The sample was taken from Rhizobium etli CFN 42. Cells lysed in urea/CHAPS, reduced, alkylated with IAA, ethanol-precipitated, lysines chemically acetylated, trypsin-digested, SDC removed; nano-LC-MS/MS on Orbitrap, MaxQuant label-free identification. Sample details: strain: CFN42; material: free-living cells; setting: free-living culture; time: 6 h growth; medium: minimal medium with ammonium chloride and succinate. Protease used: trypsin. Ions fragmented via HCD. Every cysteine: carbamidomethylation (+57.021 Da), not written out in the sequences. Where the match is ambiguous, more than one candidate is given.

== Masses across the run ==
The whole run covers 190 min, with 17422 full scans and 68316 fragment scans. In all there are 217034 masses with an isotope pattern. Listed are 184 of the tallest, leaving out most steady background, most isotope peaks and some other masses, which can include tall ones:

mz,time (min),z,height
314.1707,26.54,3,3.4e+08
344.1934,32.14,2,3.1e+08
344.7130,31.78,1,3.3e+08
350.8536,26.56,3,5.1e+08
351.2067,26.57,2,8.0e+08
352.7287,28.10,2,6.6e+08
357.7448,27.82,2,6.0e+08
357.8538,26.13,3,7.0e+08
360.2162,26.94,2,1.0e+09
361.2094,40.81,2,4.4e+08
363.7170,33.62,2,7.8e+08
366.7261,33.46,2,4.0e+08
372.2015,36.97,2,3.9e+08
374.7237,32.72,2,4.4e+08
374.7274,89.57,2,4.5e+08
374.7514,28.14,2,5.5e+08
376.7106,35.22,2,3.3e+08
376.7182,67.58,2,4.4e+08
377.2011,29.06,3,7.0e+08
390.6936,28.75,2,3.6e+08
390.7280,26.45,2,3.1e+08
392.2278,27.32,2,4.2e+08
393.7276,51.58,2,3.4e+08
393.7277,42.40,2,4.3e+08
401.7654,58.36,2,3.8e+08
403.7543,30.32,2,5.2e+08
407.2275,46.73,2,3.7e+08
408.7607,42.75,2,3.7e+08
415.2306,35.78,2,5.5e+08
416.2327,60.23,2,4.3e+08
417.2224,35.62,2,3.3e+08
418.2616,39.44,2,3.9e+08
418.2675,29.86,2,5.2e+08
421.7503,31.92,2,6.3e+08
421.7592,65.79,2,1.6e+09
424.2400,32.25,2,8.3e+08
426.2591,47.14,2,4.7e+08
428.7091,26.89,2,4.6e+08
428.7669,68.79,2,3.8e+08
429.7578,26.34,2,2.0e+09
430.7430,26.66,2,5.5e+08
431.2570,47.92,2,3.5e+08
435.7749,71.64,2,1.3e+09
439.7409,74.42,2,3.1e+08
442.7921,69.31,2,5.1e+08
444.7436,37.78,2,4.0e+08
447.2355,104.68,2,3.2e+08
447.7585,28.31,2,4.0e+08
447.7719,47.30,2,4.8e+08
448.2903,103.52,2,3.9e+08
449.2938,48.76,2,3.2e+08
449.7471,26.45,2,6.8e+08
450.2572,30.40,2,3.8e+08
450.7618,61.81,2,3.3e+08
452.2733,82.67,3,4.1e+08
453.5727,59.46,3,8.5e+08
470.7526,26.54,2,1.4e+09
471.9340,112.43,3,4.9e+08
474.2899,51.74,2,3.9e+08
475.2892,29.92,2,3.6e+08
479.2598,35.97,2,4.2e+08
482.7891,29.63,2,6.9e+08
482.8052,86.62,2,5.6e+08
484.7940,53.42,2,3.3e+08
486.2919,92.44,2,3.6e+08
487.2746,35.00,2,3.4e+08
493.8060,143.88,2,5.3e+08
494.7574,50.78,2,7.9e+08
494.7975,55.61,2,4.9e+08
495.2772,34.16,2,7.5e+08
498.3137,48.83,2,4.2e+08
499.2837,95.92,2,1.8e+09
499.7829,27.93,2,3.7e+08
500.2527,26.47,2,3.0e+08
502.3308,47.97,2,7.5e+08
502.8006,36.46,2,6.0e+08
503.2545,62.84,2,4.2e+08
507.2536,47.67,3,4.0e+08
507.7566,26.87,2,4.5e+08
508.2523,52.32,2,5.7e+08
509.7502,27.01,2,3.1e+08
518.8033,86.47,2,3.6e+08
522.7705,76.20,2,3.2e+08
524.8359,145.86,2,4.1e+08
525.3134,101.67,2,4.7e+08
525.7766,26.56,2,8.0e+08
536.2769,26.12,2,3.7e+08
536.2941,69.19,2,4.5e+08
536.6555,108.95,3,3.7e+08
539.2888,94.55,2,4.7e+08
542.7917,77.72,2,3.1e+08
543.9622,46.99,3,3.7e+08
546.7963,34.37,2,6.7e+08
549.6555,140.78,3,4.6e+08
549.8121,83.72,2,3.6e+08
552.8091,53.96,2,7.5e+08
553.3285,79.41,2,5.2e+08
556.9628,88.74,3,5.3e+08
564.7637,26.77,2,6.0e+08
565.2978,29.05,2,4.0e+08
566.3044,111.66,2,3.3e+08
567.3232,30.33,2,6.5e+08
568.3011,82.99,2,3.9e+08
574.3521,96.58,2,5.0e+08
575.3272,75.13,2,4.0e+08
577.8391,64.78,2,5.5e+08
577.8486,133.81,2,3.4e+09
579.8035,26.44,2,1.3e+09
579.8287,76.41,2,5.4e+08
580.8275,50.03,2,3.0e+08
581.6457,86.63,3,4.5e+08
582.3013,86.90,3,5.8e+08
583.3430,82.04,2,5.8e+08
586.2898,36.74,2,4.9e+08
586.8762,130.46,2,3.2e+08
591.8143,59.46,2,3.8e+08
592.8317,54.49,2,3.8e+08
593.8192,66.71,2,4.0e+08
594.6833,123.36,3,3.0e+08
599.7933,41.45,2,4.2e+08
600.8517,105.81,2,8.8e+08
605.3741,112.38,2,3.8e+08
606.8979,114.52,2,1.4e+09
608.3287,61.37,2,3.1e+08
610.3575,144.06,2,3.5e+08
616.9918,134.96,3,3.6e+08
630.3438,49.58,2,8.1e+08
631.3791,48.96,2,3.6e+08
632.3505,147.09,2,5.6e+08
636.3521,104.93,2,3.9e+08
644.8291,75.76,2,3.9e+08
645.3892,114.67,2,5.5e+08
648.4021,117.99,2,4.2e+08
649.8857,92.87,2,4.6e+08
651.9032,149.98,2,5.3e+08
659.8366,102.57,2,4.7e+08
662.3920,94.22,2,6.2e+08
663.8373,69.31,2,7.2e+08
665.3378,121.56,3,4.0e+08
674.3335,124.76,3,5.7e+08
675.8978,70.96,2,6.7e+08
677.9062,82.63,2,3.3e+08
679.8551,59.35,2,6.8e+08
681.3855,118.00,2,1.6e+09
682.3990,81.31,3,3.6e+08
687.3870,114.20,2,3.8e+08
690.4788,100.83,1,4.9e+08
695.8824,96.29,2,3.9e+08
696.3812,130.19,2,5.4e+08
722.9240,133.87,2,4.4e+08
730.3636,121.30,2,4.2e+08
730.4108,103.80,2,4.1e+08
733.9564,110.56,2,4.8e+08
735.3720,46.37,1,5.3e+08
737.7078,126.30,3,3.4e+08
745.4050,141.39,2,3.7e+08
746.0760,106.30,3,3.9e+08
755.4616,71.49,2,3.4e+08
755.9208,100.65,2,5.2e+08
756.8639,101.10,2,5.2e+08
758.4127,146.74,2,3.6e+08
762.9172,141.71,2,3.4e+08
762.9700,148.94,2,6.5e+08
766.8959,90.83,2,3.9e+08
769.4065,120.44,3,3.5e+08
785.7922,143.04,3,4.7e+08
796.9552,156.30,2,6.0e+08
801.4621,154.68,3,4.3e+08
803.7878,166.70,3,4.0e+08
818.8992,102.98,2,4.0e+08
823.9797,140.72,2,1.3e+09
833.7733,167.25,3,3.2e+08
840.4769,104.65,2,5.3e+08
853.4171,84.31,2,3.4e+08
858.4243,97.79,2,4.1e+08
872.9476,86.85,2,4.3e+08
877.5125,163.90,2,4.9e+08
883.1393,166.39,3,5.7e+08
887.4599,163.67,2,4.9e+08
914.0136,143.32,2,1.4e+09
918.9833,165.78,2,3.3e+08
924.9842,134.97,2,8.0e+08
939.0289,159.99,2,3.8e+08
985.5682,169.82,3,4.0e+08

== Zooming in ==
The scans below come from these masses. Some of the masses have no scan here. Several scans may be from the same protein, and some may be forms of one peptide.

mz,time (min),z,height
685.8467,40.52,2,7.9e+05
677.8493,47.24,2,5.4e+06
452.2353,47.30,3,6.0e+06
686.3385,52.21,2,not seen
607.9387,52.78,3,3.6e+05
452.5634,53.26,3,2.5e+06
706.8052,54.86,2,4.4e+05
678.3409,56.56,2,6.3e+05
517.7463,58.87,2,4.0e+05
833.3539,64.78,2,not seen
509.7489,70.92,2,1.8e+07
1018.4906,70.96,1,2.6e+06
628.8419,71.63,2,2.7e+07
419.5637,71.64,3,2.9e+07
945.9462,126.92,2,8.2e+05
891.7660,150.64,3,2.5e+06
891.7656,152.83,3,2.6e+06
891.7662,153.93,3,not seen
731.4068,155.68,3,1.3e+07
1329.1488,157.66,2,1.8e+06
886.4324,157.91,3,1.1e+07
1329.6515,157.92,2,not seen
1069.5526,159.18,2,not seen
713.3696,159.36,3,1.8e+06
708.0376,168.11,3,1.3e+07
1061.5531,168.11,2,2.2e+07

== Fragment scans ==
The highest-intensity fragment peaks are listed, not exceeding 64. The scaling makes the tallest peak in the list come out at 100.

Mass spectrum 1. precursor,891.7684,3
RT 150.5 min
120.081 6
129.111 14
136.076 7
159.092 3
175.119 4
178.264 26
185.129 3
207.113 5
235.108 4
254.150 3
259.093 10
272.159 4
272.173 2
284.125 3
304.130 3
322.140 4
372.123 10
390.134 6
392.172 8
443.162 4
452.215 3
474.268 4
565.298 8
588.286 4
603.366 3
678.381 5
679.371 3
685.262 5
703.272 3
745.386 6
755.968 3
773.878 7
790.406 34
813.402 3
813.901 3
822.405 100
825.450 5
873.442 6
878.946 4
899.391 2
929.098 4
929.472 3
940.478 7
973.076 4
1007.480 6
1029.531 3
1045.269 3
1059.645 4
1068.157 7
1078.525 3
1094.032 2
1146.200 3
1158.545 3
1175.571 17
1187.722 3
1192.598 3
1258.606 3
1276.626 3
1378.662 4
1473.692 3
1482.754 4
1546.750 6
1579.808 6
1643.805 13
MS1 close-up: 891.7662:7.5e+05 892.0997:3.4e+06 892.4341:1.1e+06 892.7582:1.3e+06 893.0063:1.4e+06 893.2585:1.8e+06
Interpreted peaks:
  175.119 y1
  272.173 y2
  873.442 y7
  1029.531 y9
  1192.598 y10
  1378.662 y12
  1546.750 y14
  773.878 y14++
  1643.805 y15
  822.405 y15++
  878.946 y16++
  929.472 y17++
  259.093 b2
  390.134 b3
  703.272 b7
  1175.571 y10-NH3
  588.286 y10-NH3++
  1482.754 y14-CH4SO
  1579.808 y15-CH4SO
  790.406 y15-CH4SO++
  813.402 y15-H2O++
  372.123 b3-H2O
  443.162 b4-H2O
  685.262 b7-H2O
  899.391 b9-H2O
  254.150 int GIT-H2O
  272.159 int GIT
  452.215 int PPAGE
  120.081 imm(F)
  136.076 imm(Y)
  813.901 y15-H2O++ 13C
Peptide matches:
1) EEMAGQGITLPPAGEYGVGHIFM[Oxidation]PR [confident]
From: Glutamate synthase [NADPH] large chain (gltB, Q2K4B4)

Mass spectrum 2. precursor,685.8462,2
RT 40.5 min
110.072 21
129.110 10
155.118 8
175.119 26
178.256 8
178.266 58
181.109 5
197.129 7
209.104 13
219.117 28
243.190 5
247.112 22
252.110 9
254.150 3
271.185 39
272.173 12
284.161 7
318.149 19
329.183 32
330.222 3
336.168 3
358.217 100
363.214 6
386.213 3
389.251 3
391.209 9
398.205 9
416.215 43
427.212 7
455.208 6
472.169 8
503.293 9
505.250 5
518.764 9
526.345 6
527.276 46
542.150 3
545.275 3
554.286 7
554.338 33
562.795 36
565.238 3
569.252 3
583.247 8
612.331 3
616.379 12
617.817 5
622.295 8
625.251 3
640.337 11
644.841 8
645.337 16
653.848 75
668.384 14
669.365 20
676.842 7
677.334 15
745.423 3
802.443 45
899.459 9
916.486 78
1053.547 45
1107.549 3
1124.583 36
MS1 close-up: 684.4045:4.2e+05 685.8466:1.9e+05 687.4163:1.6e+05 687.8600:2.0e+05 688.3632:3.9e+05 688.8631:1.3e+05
Interpreted peaks:
  175.119 y1
  389.251 y3
  503.293 y4
  616.379 y5
  745.423 y6
  802.443 y7
  916.486 y8
  1053.547 y9
  527.276 y9++
  1124.583 y10
  562.795 y10++
  612.331 y11++
  247.112 b2
  318.149 b3
  455.208 b4
  569.252 b5
  899.459 y8-NH3
  518.764 y9-NH3++
  1107.549 y10-NH3
  554.286 y10-NH3++
  254.150 b3-CH4SO
  391.209 b4-CH4SO
  505.250 b5-CH4SO
  219.117 a2
  427.212 a4
  653.848 precursor-CH4SO++
  676.842 precursor-H2O++
  677.334 precursor-NH3++
  181.109 int AH-CO
  209.104 int AH
  252.110 int HN
  329.183 int INT
  110.072 imm(H)
Peptide matches:
1) M[Oxidation]VAHNGEINTLR [confident]
From: Glutamate synthase [NADPH] large chain (gltB, Q2K4B4)

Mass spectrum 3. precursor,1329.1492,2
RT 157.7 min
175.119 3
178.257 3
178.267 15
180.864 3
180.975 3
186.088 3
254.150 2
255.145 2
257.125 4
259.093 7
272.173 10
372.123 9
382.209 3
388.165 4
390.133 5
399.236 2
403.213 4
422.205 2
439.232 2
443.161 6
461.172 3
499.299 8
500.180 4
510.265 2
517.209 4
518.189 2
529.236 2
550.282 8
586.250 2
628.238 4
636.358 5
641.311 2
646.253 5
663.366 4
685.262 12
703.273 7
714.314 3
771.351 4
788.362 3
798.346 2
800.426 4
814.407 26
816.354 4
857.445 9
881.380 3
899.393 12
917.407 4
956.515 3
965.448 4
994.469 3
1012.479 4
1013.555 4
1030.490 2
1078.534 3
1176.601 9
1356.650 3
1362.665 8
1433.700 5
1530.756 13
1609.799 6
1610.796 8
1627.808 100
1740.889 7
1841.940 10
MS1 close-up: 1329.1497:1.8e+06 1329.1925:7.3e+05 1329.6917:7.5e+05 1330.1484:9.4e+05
Against scan 1, the neutral mass is about 16.00 Da lighter. Recurring here: that scan's b2, b3, b7, y1 and y2. Moved by the same mass: scan 1's y7 to 857.445, y10 to 1176.601, y12 to 1362.665, y14 to 1530.756, y15 to 1627.808.
Interpreted peaks:
  175.119 y1
  272.173 y2
  403.213 y3
  550.282 y4
  663.366 y5
  800.426 y6
  857.445 y7
  956.515 y8
  1176.601 y10
  1362.665 y12
  1433.700 y13
  1530.756 y14
  1627.808 y15
  814.407 y15++
  1740.889 y16
  1841.940 y17
  259.093 b2
  390.133 b3
  461.172 b4
  518.189 b5
  646.253 b6
  703.273 b7
  816.354 b8
  917.407 b9
  1030.490 b10
  255.145 y2-NH3
  1609.799 y15-H2O
  1610.796 y15-NH3
  372.123 b3-H2O
  443.161 b4-H2O
  500.180 b5-H2O
  628.238 b6-H2O
  685.262 b7-H2O
  798.346 b8-H2O
  899.393 b9-H2O
  1012.479 b10-H2O
  788.362 a8
  186.088 int GQ
  257.125 int AGQ
  388.165 int MAGQ
Peptide matches:
1) EEMAGQGITLPPAGEYGVGHIFMPR [confident]
From: Glutamate synthase [NADPH] large chain (gltB, Q2K4B4)

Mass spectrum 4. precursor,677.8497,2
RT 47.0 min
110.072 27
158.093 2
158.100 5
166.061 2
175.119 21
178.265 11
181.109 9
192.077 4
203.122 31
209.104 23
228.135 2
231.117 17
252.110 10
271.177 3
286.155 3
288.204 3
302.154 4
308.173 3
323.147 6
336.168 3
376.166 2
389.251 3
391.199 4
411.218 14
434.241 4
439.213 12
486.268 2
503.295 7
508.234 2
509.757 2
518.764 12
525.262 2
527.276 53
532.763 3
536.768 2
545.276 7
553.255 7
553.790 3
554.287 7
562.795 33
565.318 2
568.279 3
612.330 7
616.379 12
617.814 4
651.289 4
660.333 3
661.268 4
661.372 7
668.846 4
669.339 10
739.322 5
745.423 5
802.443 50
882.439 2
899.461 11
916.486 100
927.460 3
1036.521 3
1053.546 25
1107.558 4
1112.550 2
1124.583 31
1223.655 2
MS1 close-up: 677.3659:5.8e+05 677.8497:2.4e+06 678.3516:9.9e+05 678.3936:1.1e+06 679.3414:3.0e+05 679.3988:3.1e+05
Relative to scan 2, this peptide measures about 15.99 Da lighter. Shared peaks include scan 2's y6, y7, y8, y9, y9++, y10, y10++ and y11++. Moved by the same mass: that scan's b2 to 231.117, b3 to 302.154, b4 to 439.213, b5 to 553.255.
Interpreted peaks:
  175.119 y1
  288.204 y2
  389.251 y3
  503.295 y4
  616.379 y5
  745.423 y6
  802.443 y7
  916.486 y8
  1053.546 y9
  527.276 y9++
  1124.583 y10
  562.795 y10++
  1223.655 y11
  612.330 y11++
  231.117 b2
  302.154 b3
  439.213 b4
  553.255 b5
  739.322 b7
  158.093 y1-NH3
  271.177 y2-NH3
  486.268 y4-NH3
  899.461 y8-NH3
  1036.521 y9-NH3
  518.764 y9-NH3++
  1107.558 y10-NH3
  553.790 y10-H2O++
  554.287 y10-NH3++
  203.122 a2
  411.218 a4
  525.262 a5
  668.846 precursor-H2O++
  669.339 precursor-NH3++
  181.109 int AH-CO
  209.104 int AH
  228.135 int IN
  252.110 int HN
  308.173 int VAH
  323.147 int AHN
  110.072 imm(H)
Peptide matches:
1) MVAHNGEINTLR [confident]
From: Glutamate synthase [NADPH] large chain (gltB, Q2K4B4)

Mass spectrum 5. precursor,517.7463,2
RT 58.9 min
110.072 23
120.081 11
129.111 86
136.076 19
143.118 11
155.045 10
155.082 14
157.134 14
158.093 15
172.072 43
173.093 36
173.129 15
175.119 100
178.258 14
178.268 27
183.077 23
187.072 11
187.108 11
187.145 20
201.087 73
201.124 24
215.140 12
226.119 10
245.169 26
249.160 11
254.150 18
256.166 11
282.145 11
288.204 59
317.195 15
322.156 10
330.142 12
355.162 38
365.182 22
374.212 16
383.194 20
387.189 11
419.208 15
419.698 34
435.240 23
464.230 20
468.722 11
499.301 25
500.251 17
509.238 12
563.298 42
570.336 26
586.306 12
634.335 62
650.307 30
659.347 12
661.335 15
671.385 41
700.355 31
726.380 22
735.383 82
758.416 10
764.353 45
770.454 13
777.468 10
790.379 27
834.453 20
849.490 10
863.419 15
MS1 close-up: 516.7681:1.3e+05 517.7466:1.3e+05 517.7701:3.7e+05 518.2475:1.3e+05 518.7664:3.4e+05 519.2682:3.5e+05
Interpreted peaks:
  175.119 y1
  317.195 y3
  464.230 y4
  650.307 y5
  764.353 y6
  863.419 y7
  172.072 b2
  158.093 y1-NH3
  700.355 y6-CH4SO
  155.045 b2-NH3
  509.238 precursor-NH3++
Peptide matches:
1) GNVNWM[Oxidation]AAR [confident]
From: Glutamate synthase [NADPH] large chain (gltB, Q2K4B4)
Probably co-isolated: EAVTAQLM[Oxidation]R (2+, m/z 517.77): b2 201.087, y2 322.156, y3 435.240, y4 563.298, y5 634.335, y6 735.383, y7 834.453

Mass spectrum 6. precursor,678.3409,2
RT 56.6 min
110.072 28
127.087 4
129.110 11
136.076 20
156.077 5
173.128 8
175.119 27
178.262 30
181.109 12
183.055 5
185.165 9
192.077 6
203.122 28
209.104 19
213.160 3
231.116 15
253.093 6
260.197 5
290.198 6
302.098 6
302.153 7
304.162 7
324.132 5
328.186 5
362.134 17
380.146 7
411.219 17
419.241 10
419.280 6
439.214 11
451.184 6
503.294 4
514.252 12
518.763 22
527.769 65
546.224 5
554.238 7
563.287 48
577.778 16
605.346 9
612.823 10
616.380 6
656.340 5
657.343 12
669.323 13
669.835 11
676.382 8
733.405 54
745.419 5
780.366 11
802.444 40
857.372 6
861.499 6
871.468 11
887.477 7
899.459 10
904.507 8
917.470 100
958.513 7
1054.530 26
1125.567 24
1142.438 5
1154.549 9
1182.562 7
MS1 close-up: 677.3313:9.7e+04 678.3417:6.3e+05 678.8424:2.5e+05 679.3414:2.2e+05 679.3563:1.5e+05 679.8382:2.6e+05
Compared with scan 4, the neutral mass is about 0.98 Da heavier. Recurring here: scan 4's b2, b3, b4, y1, y4, y5, y6 and y7. Shifted by that mass, divided by the ion's charge: scan 4's b5 to 554.238, y8 to 917.470, y9 to 1054.530, y9++ to 527.769, y10 to 1125.567.
Interpreted peaks:
  175.119 y1
  503.294 y4
  616.380 y5
  745.419 y6
  802.444 y7
  917.470 y8
  1054.530 y9
  527.769 y9++
  1125.567 y10
  563.287 y10++
  612.823 y11++
  231.116 b2
  302.153 b3
  439.214 b4
  554.238 b5
  899.459 y8-H2O
  518.763 y9-H2O++
  203.122 a2
  411.219 a4
  669.835 precursor-NH3++
  181.109 int AH-CO
  209.104 int AH
  253.093 int HN[Deamidated]
  302.098 int N[Deamidated]GE
  324.132 int AHN[Deamidated]
  110.072 imm(H)
Peptide matches:
1) MVAHN[Deamidated]GEINTLR [confident]
From: Glutamate synthase [NADPH] large chain (gltB, Q2K4B4)

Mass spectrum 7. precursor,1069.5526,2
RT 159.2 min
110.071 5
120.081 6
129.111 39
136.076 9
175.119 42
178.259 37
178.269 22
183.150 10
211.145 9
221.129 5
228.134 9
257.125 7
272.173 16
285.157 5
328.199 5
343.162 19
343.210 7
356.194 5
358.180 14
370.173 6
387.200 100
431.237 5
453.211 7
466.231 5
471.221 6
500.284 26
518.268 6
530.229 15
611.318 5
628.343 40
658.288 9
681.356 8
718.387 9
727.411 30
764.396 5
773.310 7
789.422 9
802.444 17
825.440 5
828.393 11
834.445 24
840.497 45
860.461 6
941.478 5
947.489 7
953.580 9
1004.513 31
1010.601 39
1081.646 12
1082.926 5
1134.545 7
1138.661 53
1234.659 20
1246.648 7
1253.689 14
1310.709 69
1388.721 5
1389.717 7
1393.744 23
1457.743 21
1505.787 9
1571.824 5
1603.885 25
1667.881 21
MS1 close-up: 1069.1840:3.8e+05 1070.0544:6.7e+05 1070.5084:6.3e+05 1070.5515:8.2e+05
Interpreted peaks:
  175.119 y1
  387.200 y3
  500.284 y4
  628.343 y5
  727.411 y6
  840.497 y7
  953.580 y8
  1010.601 y9
  1081.646 y10
  1138.661 y11
  1253.689 y12
  1310.709 y13
  1457.743 y14
  1667.881 y16
  834.445 y16++
  228.134 b3
  285.157 b4
  356.194 b5
  471.221 b6
  681.356 b8
  828.393 b9
  370.173 y3-NH3
  611.318 y5-NH3
  1393.744 y14-CH4SO
  1603.885 y16-CH4SO
  802.444 y16-CH4SO++
  825.440 y16-H2O++
  453.211 b6-H2O
  764.396 b9-CH4SO
  328.199 a5
  183.150 int PL-CO
  211.145 int PL
  343.162 int VGAD
  358.180 int PLM[Oxidation]
  530.229 int PLM[Oxidation]GD
Peptide matches:
1) GAVGADPLM[Oxidation]GDGAGILVQIPDR [confident]
From: Glutamate synthase [NADPH] large chain (gltB, Q2K4B4)

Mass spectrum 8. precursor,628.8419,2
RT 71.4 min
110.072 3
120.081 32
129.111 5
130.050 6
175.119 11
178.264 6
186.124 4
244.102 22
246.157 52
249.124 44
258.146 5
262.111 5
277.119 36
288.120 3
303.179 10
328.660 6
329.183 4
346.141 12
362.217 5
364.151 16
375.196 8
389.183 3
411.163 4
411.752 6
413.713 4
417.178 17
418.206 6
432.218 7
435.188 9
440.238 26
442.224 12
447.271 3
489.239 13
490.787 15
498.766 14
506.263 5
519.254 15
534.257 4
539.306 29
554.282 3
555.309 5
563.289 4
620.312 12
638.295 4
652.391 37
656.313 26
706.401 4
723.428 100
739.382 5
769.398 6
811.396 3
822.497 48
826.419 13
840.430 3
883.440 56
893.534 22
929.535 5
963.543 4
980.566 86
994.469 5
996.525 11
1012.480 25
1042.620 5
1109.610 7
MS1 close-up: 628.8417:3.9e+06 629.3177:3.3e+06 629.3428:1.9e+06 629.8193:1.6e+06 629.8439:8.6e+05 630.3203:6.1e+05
Interpreted peaks:
  175.119 y1
  303.179 y2
  440.238 y3
  539.306 y4
  652.391 y5
  723.428 y6
  362.217 y6++
  822.497 y7
  411.752 y7++
  893.534 y8
  447.271 y8++
  980.566 y9
  490.787 y9++
  1109.610 y10
  555.309 y10++
  277.119 b2
  364.151 b3
  435.188 b4
  534.257 b5
  706.401 y6-NH3
  963.543 y9-NH3
  346.141 b3-H2O
  417.178 b4-H2O
  249.124 a2
  506.263 a5
  258.146 int SAV
  288.120 int ESA
  329.183 int SAVA
  110.072 imm(H)
  120.081 imm(F)
Peptide matches:
1) FESAVALVHQR [confident]
From: Glutamate synthase [NADPH] large chain (gltB, Q2K4B4)

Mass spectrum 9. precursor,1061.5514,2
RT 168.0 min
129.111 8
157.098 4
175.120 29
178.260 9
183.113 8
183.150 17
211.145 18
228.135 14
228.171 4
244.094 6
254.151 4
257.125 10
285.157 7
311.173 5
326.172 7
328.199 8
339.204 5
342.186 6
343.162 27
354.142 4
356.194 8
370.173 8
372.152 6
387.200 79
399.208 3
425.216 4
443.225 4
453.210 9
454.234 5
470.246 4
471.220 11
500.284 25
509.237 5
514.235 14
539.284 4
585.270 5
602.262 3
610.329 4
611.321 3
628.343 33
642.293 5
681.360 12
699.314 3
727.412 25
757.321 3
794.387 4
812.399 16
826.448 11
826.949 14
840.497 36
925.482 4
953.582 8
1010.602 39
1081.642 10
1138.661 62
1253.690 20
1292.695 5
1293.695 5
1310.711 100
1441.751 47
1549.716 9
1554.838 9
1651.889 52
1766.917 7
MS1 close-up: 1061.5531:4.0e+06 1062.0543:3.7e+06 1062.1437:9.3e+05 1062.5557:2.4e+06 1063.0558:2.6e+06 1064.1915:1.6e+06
Relative to scan 7, the neutral mass is about 16.00 Da lighter. Shared peaks include that scan's y6, y7, y8, y9, y10, y11, y12 and y13. Shifted by that mass, divided by the ion's charge: scan 7's b9 to 812.399, y14 to 1441.751, y16 to 1651.889, y16++ to 826.448.
Interpreted peaks:
  175.120 y1
  387.200 y3
  500.284 y4
  628.343 y5
  727.412 y6
  840.497 y7
  953.582 y8
  1010.602 y9
  1081.642 y10
  1138.661 y11
  1253.690 y12
  1310.711 y13
  1441.751 y14
  1554.838 y15
  1651.889 y16
  826.448 y16++
  1766.917 y17
  228.135 b3
  285.157 b4
  356.194 b5
  471.220 b6
  681.360 b8
  812.399 b9
  370.173 y3-NH3
  610.329 y5-H2O
  611.321 y5-NH3
  1292.695 y13-H2O
  1293.695 y13-NH3
  453.210 b6-H2O
  794.387 b9-H2O
  328.199 a5
  443.225 a6
  157.098 int VG
  183.150 int PL-CO
  211.145 int PL
  244.094 int GAD
  326.172 int DPL
  339.204 int QIP
  342.186 int PLM
  343.162 int VGAD
  399.208 int PLMG
  454.234 int QIPD
  514.235 int PLMGD
  826.949 y16++ 13C
Peptide matches:
1) GAVGADPLMGDGAGILVQIPDR [confident]
From: Glutamate synthase [NADPH] large chain (gltB, Q2K4B4)

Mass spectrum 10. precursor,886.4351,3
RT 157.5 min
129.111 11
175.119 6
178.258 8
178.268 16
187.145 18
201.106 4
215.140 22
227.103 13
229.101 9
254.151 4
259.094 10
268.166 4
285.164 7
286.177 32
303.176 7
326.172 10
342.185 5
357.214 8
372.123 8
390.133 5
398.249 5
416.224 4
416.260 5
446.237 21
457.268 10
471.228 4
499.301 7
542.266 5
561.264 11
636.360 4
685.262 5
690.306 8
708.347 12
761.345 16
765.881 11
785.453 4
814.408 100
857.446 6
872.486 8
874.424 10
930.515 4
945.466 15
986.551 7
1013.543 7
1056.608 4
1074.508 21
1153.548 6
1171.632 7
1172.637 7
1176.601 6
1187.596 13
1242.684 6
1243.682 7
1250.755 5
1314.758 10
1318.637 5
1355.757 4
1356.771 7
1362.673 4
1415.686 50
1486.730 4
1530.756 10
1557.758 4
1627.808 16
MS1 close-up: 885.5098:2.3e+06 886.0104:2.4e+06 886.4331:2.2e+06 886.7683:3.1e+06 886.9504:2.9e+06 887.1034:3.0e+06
The same neutral mass as scan 3, in a different charge state and at about the same time. The peaks in common include scan 3's b3, y1, y7, y10, y12, y14, y15 and y15++.
Interpreted peaks:
  175.119 y1
  857.446 y7
  1013.543 y9
  1176.601 y10
  1362.673 y12
  1530.756 y14
  765.881 y14++
  1627.808 y15
  814.408 y15++
  259.094 b2
  390.133 b3
  1415.686 y13-H2O
  708.347 y13-H2O++
  372.123 b3-H2O
  685.262 b7-H2O
Peptide matches:
1) EEMAGQGITLPPAGEYGVGHIFMPR [fairly confident]
From: Glutamate synthase [NADPH] large chain (gltB, Q2K4B4)

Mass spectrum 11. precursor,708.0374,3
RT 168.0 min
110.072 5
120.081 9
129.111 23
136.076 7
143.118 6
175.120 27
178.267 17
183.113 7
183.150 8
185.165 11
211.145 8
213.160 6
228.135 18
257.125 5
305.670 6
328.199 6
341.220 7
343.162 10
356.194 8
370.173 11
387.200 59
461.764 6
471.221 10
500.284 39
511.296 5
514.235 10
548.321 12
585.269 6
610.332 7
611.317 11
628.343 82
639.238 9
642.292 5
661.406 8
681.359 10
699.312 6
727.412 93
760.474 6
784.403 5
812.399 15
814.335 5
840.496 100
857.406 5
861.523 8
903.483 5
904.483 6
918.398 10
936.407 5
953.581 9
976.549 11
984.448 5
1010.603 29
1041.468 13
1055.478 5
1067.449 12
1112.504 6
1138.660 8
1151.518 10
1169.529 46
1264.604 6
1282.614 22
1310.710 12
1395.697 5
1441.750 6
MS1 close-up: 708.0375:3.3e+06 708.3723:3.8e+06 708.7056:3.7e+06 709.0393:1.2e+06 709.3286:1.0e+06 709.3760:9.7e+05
The same neutral mass as scan 9, at another charge and at about the same time. Recurring here: scan 9's y5, y6, y7, y8, y9, y11, y13 and y14.
Interpreted peaks:
  175.120 y1
  387.200 y3
  500.284 y4
  628.343 y5
  727.412 y6
  840.496 y7
  953.581 y8
  1010.603 y9
  1138.660 y11
  1310.710 y13
  1441.750 y14
  228.135 b3
  356.194 b5
  471.221 b6
  681.359 b8
  812.399 b9
  984.448 b11
  1041.468 b12
  1112.504 b13
  1169.529 b14
  1282.614 b15
  1395.697 b16
  370.173 y3-NH3
  610.332 y5-H2O
  611.317 y5-NH3
  305.670 y5-H2O++
  1151.518 b14-H2O
  1264.604 b15-H2O
  328.199 a5
  784.403 a9
  183.150 int PL-CO
  185.165 int LV-CO
  211.145 int PL
  213.160 int LV
  341.220 int LVQ
  343.162 int VGAD
  514.235 int PLMGD
Peptide matches:
1) GAVGADPLMGDGAGILVQIPDR [confident]
From: Glutamate synthase [NADPH] large chain (gltB, Q2K4B4)

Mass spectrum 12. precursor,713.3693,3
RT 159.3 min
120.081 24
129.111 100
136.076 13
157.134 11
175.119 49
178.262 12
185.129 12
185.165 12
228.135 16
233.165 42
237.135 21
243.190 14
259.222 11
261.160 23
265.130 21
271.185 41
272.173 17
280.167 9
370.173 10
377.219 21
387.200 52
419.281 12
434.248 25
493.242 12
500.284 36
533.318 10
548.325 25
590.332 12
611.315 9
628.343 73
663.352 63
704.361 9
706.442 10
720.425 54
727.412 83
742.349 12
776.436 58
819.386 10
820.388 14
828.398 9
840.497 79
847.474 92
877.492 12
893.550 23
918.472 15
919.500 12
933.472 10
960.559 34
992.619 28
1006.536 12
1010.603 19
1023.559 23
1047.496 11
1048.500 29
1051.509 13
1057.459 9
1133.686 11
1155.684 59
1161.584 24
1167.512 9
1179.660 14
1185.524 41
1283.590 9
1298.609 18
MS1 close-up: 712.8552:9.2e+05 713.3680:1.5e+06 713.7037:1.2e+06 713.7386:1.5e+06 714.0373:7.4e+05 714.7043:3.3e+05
The same neutral mass as scan 7, in a different charge state and at about the same time. Recurring here: scan 7's b9, y1, y3, y4, y5, y6, y7 and y9.
Interpreted peaks:
  175.119 y1
  387.200 y3
  500.284 y4
  628.343 y5
  727.412 y6
  840.497 y7
  1010.603 y9
  228.135 b3
  828.398 b9
  1057.459 b12
  1185.524 b14
  1298.609 b15
  370.173 y3-NH3
  611.315 y5-NH3
  918.472 y18-H2O++
  663.352 b8-H2O
  1167.512 b14-H2O
Peptide matches:
1) GAVGADPLM[Oxidation]GDGAGILVQIPDR [confident]
From: Glutamate synthase [NADPH] large chain (gltB, Q2K4B4)

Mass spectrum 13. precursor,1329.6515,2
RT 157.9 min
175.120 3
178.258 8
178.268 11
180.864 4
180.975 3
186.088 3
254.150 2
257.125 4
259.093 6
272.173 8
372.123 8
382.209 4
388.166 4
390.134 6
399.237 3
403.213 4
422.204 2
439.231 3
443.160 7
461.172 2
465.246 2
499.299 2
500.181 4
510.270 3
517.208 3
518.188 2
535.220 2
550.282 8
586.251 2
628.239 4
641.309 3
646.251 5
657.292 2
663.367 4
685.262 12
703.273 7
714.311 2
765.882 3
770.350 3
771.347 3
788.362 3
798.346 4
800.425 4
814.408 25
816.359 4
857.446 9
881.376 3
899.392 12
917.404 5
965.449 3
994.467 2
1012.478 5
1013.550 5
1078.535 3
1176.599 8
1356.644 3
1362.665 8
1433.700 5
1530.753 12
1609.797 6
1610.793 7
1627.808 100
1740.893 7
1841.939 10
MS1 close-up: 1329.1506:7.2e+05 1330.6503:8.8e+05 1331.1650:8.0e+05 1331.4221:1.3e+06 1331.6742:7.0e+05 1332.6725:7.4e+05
Interpreted peaks:
  175.120 y1
  272.173 y2
  403.213 y3
  550.282 y4
  663.367 y5
  800.425 y6
  857.446 y7
  1176.599 y10
  1362.665 y12
  1433.700 y13
  1530.753 y14
  765.882 y14++
  1627.808 y15
  814.408 y15++
  1740.893 y16
  1841.939 y17
  259.093 b2
  390.134 b3
  461.172 b4
  518.188 b5
  646.251 b6
  703.273 b7
  816.359 b8
  917.404 b9
  1609.797 y15-H2O
  1610.793 y15-NH3
  372.123 b3-H2O
  443.160 b4-H2O
  500.181 b5-H2O
  628.239 b6-H2O
  685.262 b7-H2O
  798.346 b8-H2O
  899.392 b9-H2O
  1012.478 b10-H2O
  788.362 a8
  186.088 int GQ
  257.125 int AGQ
  388.166 int MAGQ
Peptide matches:
1) EEMAGQGITLPPAGEYGVGHIFMPR selected as M+1 [confident]
From: Glutamate synthase [NADPH] large chain (gltB, Q2K4B4)

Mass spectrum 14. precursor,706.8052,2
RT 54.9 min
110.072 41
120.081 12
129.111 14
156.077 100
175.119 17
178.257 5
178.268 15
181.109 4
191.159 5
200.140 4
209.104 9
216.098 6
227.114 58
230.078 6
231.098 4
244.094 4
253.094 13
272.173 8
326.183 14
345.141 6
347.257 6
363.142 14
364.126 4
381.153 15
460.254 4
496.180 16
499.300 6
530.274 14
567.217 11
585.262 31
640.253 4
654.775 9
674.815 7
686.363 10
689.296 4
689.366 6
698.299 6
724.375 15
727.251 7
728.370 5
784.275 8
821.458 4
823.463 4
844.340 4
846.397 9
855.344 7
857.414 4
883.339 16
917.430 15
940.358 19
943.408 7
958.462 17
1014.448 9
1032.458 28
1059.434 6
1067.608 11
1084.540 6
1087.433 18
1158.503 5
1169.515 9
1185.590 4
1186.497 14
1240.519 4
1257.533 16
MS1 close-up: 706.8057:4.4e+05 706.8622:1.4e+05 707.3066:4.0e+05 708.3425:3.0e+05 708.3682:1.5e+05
Interpreted peaks:
  156.077 y1
  227.114 y2
  326.183 y3
  530.274 y5
  686.363 y7
  846.397 y8
  917.430 y9
  1032.458 y10
  1169.515 y11
  585.262 y11++
  244.094 b2
  381.153 b3
  496.180 b4
  567.217 b5
  727.251 b6
  364.126 b6++
  784.275 b7
  883.339 b8
  940.358 b9
  1087.433 b10
  1186.497 b11
  1257.533 b12
  209.104 y2-H2O
  1014.448 y10-H2O
  363.142 b3-H2O
  1240.519 b12-NH3
  216.098 a2
  855.344 a8
  1059.434 a10
  1158.503 a11
  698.299 precursor-NH3++
  253.094 int HD
  110.072 imm(H)
  120.081 imm(F)
Peptide matches:
1) NEHDACGVGFVAH [confident]
From: Glutamate synthase [NADPH] large chain (gltB, Q2K4B4)

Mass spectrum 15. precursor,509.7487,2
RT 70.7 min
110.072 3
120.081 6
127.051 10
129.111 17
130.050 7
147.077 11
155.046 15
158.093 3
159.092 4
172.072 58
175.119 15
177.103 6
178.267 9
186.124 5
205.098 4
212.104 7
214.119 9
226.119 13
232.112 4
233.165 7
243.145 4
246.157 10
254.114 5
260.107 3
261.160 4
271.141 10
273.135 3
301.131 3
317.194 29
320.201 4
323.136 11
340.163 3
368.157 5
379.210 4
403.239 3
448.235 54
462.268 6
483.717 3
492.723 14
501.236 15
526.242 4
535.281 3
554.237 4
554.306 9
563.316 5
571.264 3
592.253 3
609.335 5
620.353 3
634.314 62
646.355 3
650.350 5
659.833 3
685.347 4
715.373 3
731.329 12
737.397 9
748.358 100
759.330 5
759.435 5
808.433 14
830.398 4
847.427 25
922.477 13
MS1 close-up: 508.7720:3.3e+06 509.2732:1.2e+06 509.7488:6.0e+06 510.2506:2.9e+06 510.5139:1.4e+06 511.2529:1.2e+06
Against scan 5, the neutral mass is about 16.00 Da lighter. Recurring here: scan 5's b2, y1 and y3. Shifted by that mass: that scan's y4 to 448.235, y5 to 634.314, y6 to 748.358, y7 to 847.427.
Interpreted peaks:
  175.119 y1
  246.157 y2
  317.194 y3
  448.235 y4
  634.314 y5
  748.358 y6
  847.427 y7
  172.072 b2
  271.141 b3
  571.264 b5
  158.093 y1-NH3
  731.329 y6-NH3
  830.398 y7-NH3
  155.046 b2-NH3
  254.114 b3-NH3
  368.157 b4-NH3
  554.237 b5-NH3
  243.145 a3
  501.236 precursor-NH3++
  186.124 int NV-CO
  214.119 int NV
  273.135 int NW-CO
  301.131 int NW
  159.092 imm(W)
Peptide matches:
1) GNVNWMAAR [confident]
From: Glutamate synthase [NADPH] large chain (gltB, Q2K4B4)

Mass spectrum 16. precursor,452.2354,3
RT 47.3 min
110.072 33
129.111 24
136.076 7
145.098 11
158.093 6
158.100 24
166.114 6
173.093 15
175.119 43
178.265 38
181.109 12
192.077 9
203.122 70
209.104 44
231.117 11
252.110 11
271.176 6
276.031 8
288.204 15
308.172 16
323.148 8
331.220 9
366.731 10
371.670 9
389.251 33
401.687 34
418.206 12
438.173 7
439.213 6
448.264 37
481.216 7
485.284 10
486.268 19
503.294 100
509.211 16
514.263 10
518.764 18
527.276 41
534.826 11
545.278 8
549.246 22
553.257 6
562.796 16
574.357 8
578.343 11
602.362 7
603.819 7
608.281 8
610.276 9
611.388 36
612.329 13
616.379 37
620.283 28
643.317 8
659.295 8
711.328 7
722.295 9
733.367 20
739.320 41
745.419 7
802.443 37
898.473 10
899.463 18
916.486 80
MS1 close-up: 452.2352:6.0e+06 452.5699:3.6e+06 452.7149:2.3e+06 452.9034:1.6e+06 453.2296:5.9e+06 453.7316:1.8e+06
The same neutral mass as scan 4, at another charge and at about the same time. The peaks in common include scan 4's y4, y5, y6, y7, y8, y9++, y10++ and y11++.
Interpreted peaks:
  175.119 y1
  288.204 y2
  389.251 y3
  503.294 y4
  616.379 y5
  745.419 y6
  802.443 y7
  916.486 y8
  527.276 y9++
  562.796 y10++
  612.329 y11++
  231.117 b2
  439.213 b4
  553.257 b5
  610.276 b6
  739.320 b7
  158.093 y1-NH3
  271.176 y2-NH3
  485.284 y4-H2O
  486.268 y4-NH3
  898.473 y8-H2O
  899.463 y8-NH3
  518.764 y9-NH3++
  603.819 y11-NH3++
  722.295 b7-NH3
  203.122 a2
  711.328 a7
  181.109 int AH-CO
  209.104 int AH
  252.110 int HN
  308.172 int VAH
  323.148 int AHN
  438.173 int HNGE
  110.072 imm(H)
Peptide matches:
1) MVAHNGEINTLR [confident]
From: Glutamate synthase [NADPH] large chain (gltB, Q2K4B4)
Probably co-isolated: TALAMGADR (2+, m/z 453.23): b2 173.093, y4 418.206, b6 545.278, y5 549.246, y6 620.283, y7 733.367

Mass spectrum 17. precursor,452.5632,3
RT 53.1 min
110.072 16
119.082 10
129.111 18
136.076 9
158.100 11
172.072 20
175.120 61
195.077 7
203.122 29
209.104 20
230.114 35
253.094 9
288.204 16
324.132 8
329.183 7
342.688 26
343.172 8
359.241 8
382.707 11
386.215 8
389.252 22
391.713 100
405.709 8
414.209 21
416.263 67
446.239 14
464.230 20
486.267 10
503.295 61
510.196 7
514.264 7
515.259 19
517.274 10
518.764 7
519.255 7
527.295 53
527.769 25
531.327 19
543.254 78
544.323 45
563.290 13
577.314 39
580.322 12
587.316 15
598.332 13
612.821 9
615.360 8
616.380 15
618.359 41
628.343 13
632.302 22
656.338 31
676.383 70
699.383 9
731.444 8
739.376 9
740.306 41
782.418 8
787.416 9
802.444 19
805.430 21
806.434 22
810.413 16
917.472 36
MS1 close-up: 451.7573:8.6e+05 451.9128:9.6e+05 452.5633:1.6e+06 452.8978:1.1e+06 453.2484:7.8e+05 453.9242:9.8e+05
The same neutral mass as scan 6, in a different charge state, but 3 min earlier. Shared peaks include scan 6's y1, y4, y5, y7, y8, y9++, y10++ and y11++.
Interpreted peaks:
  175.120 y1
  288.204 y2
  389.252 y3
  503.295 y4
  616.380 y5
  802.444 y7
  917.472 y8
  527.769 y9++
  563.290 y10++
  612.821 y11++
  740.306 b7
  486.267 y4-NH3
  518.764 y9-H2O++
  519.255 y9-NH3++
  203.122 a2
  324.132 int AHN[Deamidated]
  329.183 int INT
  110.072 imm(H)
Peptide matches:
1) MVAHN[Deamidated]GEINTLR [confident]
From: Glutamate synthase [NADPH] large chain (gltB, Q2K4B4)

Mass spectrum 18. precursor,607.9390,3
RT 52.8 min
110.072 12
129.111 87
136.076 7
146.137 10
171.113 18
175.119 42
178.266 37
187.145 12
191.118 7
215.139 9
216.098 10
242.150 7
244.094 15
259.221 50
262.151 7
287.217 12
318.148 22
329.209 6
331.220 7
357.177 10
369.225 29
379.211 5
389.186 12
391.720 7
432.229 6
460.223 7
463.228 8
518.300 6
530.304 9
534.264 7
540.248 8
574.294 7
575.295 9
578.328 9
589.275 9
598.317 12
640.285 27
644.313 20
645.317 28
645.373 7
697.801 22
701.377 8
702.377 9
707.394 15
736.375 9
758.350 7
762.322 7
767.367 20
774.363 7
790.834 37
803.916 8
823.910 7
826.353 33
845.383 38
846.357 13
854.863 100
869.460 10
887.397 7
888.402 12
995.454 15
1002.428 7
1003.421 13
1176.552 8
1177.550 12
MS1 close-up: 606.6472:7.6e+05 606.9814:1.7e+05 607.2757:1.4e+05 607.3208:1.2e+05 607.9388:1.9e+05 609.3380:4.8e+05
Interpreted peaks:
  175.119 y1
  331.220 y2
  736.375 y5
  540.248 y8++
  640.285 y10++
  697.801 y11++
  762.322 y12++
  790.834 y13++
  826.353 y14++
  854.863 y15++
  171.113 b2
  242.150 b3
  846.357 y15-NH3++
Peptide matches:
1) IGAGEDAENNDEFERR [confident]
From: Glutamate synthase [NADPH] large chain (gltB, Q2K4B4)

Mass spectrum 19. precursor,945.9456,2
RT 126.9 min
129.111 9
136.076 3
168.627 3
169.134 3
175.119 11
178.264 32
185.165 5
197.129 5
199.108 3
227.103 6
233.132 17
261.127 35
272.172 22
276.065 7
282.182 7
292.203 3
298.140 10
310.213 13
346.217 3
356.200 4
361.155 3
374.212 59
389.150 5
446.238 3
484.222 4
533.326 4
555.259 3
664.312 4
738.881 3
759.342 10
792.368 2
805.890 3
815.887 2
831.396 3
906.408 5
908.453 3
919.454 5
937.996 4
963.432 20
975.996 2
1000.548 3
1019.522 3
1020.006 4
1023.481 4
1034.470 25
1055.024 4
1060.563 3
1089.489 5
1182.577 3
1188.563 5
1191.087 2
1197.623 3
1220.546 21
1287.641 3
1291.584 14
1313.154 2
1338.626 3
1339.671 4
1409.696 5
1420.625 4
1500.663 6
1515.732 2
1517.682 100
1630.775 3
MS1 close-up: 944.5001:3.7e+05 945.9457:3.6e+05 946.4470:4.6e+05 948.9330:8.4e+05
Interpreted peaks:
  175.119 y1
  446.238 y4
  664.312 y6
  792.368 y7
  906.408 y8
  963.432 y9
  1034.470 y10
  1220.546 y11
  1291.584 y12
  1420.625 y13
  1517.682 y14
  759.342 y14++
  1630.775 y15
  815.887 y15++
  261.127 b2
  374.212 b3
  1500.663 y14-NH3
  197.129 b2-CH4SO
  310.213 b3-CH4SO
  356.200 b3-H2O
  233.132 a2
  346.217 a3
  199.108 int PE-CO
  227.103 int PE
  298.140 int PEA
  361.155 int SMAA
  484.222 int PEAW
  555.259 int PEAWA
Peptide matches:
1) M[Oxidation]LIPEAWAGNQSMAAER [confident]
From: Glutamate synthase [NADPH] large chain (gltB, Q2K4B4)

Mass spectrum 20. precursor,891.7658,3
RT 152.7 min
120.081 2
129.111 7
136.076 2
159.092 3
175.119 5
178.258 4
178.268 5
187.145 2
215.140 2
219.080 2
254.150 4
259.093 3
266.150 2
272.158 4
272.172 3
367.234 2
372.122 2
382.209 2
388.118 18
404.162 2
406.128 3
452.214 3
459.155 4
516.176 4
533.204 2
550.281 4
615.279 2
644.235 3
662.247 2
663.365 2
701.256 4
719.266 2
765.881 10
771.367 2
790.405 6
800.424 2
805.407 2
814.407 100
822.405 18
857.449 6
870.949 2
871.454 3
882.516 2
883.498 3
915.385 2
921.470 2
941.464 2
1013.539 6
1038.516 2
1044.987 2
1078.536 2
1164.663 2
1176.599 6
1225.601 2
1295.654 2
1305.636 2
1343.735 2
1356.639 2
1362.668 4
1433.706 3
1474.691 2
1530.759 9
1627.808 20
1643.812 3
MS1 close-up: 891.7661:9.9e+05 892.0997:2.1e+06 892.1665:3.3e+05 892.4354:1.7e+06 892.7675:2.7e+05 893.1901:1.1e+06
The same precursor as scan 1, but 2 min later. A modification may sit on another residue here, which would move the fragments between the two sites. Shared peaks include scan 1's b2, y1 and y2.
Interpreted peaks:
  175.119 y1
  272.172 y2
  550.281 y4
  663.365 y5
  800.424 y6
  857.449 y7
  1013.539 y9
  1176.599 y10
  1305.636 y11
  1362.668 y12
  1433.706 y13
  1530.759 y14
  765.881 y14++
  1627.808 y15
  814.407 y15++
  870.949 y16++
  921.470 y17++
  259.093 b2
  406.128 b3
  662.247 b6
  719.266 b7
  805.407 y15-H2O++
  388.118 b3-H2O
  459.155 b4-H2O
  516.176 b5-H2O
  644.235 b6-H2O
  701.256 b7-H2O
  915.385 b9-H2O
  187.145 int IT-CO
  215.140 int IT
  219.080 int M[Oxidation]A
  266.150 int PPA
  404.162 int M[Oxidation]AGQ
  452.214 int PPAGE
  615.279 int PPAGEY
  120.081 imm(F)
  136.076 imm(Y)
  871.454 y16++ 13C
Peptide matches:
1) EEM[Oxidation]AGQGITLPPAGEYGVGHIFMPR [confident]
From: Glutamate synthase [NADPH] large chain (gltB, Q2K4B4)

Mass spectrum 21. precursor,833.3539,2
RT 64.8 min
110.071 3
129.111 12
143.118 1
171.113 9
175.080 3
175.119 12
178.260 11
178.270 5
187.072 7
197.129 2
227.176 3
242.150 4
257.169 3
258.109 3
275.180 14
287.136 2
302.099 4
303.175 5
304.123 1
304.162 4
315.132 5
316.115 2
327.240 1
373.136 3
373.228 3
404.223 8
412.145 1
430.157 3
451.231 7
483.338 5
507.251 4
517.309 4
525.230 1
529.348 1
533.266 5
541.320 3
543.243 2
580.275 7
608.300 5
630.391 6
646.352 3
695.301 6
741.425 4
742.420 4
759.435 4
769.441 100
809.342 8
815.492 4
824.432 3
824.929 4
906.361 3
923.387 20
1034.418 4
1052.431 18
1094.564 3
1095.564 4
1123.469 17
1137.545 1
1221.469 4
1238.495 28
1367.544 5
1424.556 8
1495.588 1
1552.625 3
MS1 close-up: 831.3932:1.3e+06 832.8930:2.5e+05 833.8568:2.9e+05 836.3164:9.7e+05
Relative to scan 18, this peptide measures about 156.10 Da lighter. The peaks in common include scan 18's b2, b3 and y1. Shifted by that mass: scan 18's y5 to 580.275 (y4 here).
Interpreted peaks:
  175.119 y1
  304.162 y2
  451.231 y3
  580.275 y4
  695.301 y5
  809.342 y6
  923.387 y7
  1052.431 y8
  1123.469 y9
  1238.495 y10
  1367.544 y11
  1424.556 y12
  1495.588 y13
  1552.625 y14
  171.113 b2
  242.150 b3
  543.243 b6
  287.136 y2-NH3
  906.361 y7-NH3
  1034.418 y8-H2O
  1221.469 y10-NH3
  525.230 b6-H2O
  143.118 a2
  258.109 int AGE
  302.099 int GED
  315.132 int AEN
  316.115 int EDA
  373.136 int AGED
  430.157 int DAEN
Peptide matches:
1) IGAGEDAENNDEFER [confident]
From: Glutamate synthase [NADPH] large chain (gltB, Q2K4B4)

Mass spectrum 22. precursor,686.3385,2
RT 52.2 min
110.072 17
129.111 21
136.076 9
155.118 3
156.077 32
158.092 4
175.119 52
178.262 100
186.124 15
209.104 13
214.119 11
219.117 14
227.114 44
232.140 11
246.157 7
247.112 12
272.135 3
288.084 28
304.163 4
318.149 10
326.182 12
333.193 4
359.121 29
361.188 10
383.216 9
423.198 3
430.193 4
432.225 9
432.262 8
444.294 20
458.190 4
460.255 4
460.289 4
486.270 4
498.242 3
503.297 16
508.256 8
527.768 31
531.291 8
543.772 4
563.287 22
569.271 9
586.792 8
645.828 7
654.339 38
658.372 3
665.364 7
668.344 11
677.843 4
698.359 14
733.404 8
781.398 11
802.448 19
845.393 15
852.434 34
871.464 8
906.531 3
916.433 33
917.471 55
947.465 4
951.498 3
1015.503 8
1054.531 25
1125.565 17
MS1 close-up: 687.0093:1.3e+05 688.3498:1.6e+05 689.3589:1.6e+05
Against scan 2, this peptide measures about 0.98 Da heavier. The peaks in common include scan 2's b2, b3, y1, y4 and y7. Shifted by that mass, divided by the ion's charge: scan 2's y8 to 917.471, y9 to 1054.531, y9++ to 527.768, y10 to 1125.565, y10++ to 563.287.
Interpreted peaks:
  175.119 y1
  503.297 y4
  802.448 y7
  917.471 y8
  1054.531 y9
  527.768 y9++
  1125.565 y10
  563.287 y10++
  247.112 b2
  318.149 b3
  158.092 y1-NH3
  486.270 y4-NH3
  219.117 a2
  654.339 precursor-CH4SO++
  423.198 int VAHN[Deamidated]
  110.072 imm(H)
Peptide matches:
1) M[Oxidation]VAHN[Deamidated]GEINTLR [confident]
From: Glutamate synthase [NADPH] large chain (gltB, Q2K4B4)

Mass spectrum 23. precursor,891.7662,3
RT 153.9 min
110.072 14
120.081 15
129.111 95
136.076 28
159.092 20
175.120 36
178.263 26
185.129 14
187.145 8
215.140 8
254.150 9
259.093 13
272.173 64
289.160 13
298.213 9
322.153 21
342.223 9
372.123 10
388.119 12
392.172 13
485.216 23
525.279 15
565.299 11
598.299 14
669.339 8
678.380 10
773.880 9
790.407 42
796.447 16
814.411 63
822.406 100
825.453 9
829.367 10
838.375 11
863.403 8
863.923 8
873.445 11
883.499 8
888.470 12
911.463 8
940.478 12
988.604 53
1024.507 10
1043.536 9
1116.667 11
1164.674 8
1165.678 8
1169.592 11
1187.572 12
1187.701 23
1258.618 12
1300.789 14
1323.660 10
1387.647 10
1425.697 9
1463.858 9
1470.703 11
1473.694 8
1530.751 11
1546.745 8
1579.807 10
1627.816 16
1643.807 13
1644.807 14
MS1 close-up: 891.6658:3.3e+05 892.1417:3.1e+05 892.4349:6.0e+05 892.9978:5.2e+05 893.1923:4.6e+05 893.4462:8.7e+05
The same precursor as scan 20. A modification may sit on another residue here, which would move the fragments between the two sites. Shared peaks include scan 20's b2, y1 and y2.
Interpreted peaks:
  175.120 y1
  272.173 y2
  873.445 y7
  1546.745 y14
  773.880 y14++
  1643.807 y15
  822.406 y15++
  259.093 b2
  1579.807 y15-CH4SO
  790.407 y15-CH4SO++
  372.123 b3-H2O
  110.072 imm(H)
  120.081 imm(F)
  136.076 imm(Y)
  1644.807 y15 13C
Peptide matches:
1) EEMAGQGITLPPAGEYGVGHIFM[Oxidation]PR [fairly confident]
From: Glutamate synthase [NADPH] large chain (gltB, Q2K4B4)

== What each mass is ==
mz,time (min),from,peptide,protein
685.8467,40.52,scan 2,M[Oxidation]VAHNGEINTLR,gltB
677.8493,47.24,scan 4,MVAHNGEINTLR,gltB
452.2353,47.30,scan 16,MVAHNGEINTLR,gltB
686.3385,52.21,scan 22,M[Oxidation]VAHN[Deamidated]GEINTLR,gltB
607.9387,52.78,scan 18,IGAGEDAENNDEFERR,gltB
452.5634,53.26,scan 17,MVAHN[Deamidated]GEINTLR,gltB
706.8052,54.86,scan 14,NEHDACGVGFVAH,gltB
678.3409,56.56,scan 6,MVAHN[Deamidated]GEINTLR,gltB
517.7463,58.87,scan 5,GNVNWM[Oxidation]AAR,gltB
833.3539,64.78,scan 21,IGAGEDAENNDEFER,gltB
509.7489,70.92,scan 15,GNVNWMAAR,gltB
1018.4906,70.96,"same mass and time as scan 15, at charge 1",GNVNWMAAR,gltB
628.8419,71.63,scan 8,FESAVALVHQR,gltB
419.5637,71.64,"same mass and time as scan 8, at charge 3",FESAVALVHQR,gltB
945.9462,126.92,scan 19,M[Oxidation]LIPEAWAGNQSMAAER,gltB
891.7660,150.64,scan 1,EEMAGQGITLPPAGEYGVGHIFM[Oxidation]PR,gltB
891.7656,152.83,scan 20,EEM[Oxidation]AGQGITLPPAGEYGVGHIFMPR,gltB
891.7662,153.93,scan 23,EEMAGQGITLPPAGEYGVGHIFM[Oxidation]PR,gltB
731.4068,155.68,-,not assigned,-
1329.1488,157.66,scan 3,EEMAGQGITLPPAGEYGVGHIFMPR,gltB
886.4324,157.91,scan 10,EEMAGQGITLPPAGEYGVGHIFMPR,gltB
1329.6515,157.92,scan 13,EEMAGQGITLPPAGEYGVGHIFMPR selected as M+1,gltB
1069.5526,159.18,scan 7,GAVGADPLM[Oxidation]GDGAGILVQIPDR,gltB
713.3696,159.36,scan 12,GAVGADPLM[Oxidation]GDGAGILVQIPDR,gltB
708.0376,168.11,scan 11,GAVGADPLMGDGAGILVQIPDR,gltB
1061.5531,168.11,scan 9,GAVGADPLMGDGAGILVQIPDR,gltB

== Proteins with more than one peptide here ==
- Scans 1, 2, 3, 4, 5, 6, 7, 8, 9, 10, 11, 12, 13, 14, 15, 16, 17, 18, 19, 20, 21, 22 and 23: 9 peptides of Glutamate synthase [NADPH] large chain (gltB, Q2K4B4). These scans cover residues 41-53, 77-98, 102-126, 180-195, 251-261, 278-298 and 348-364 of its 1573 residues.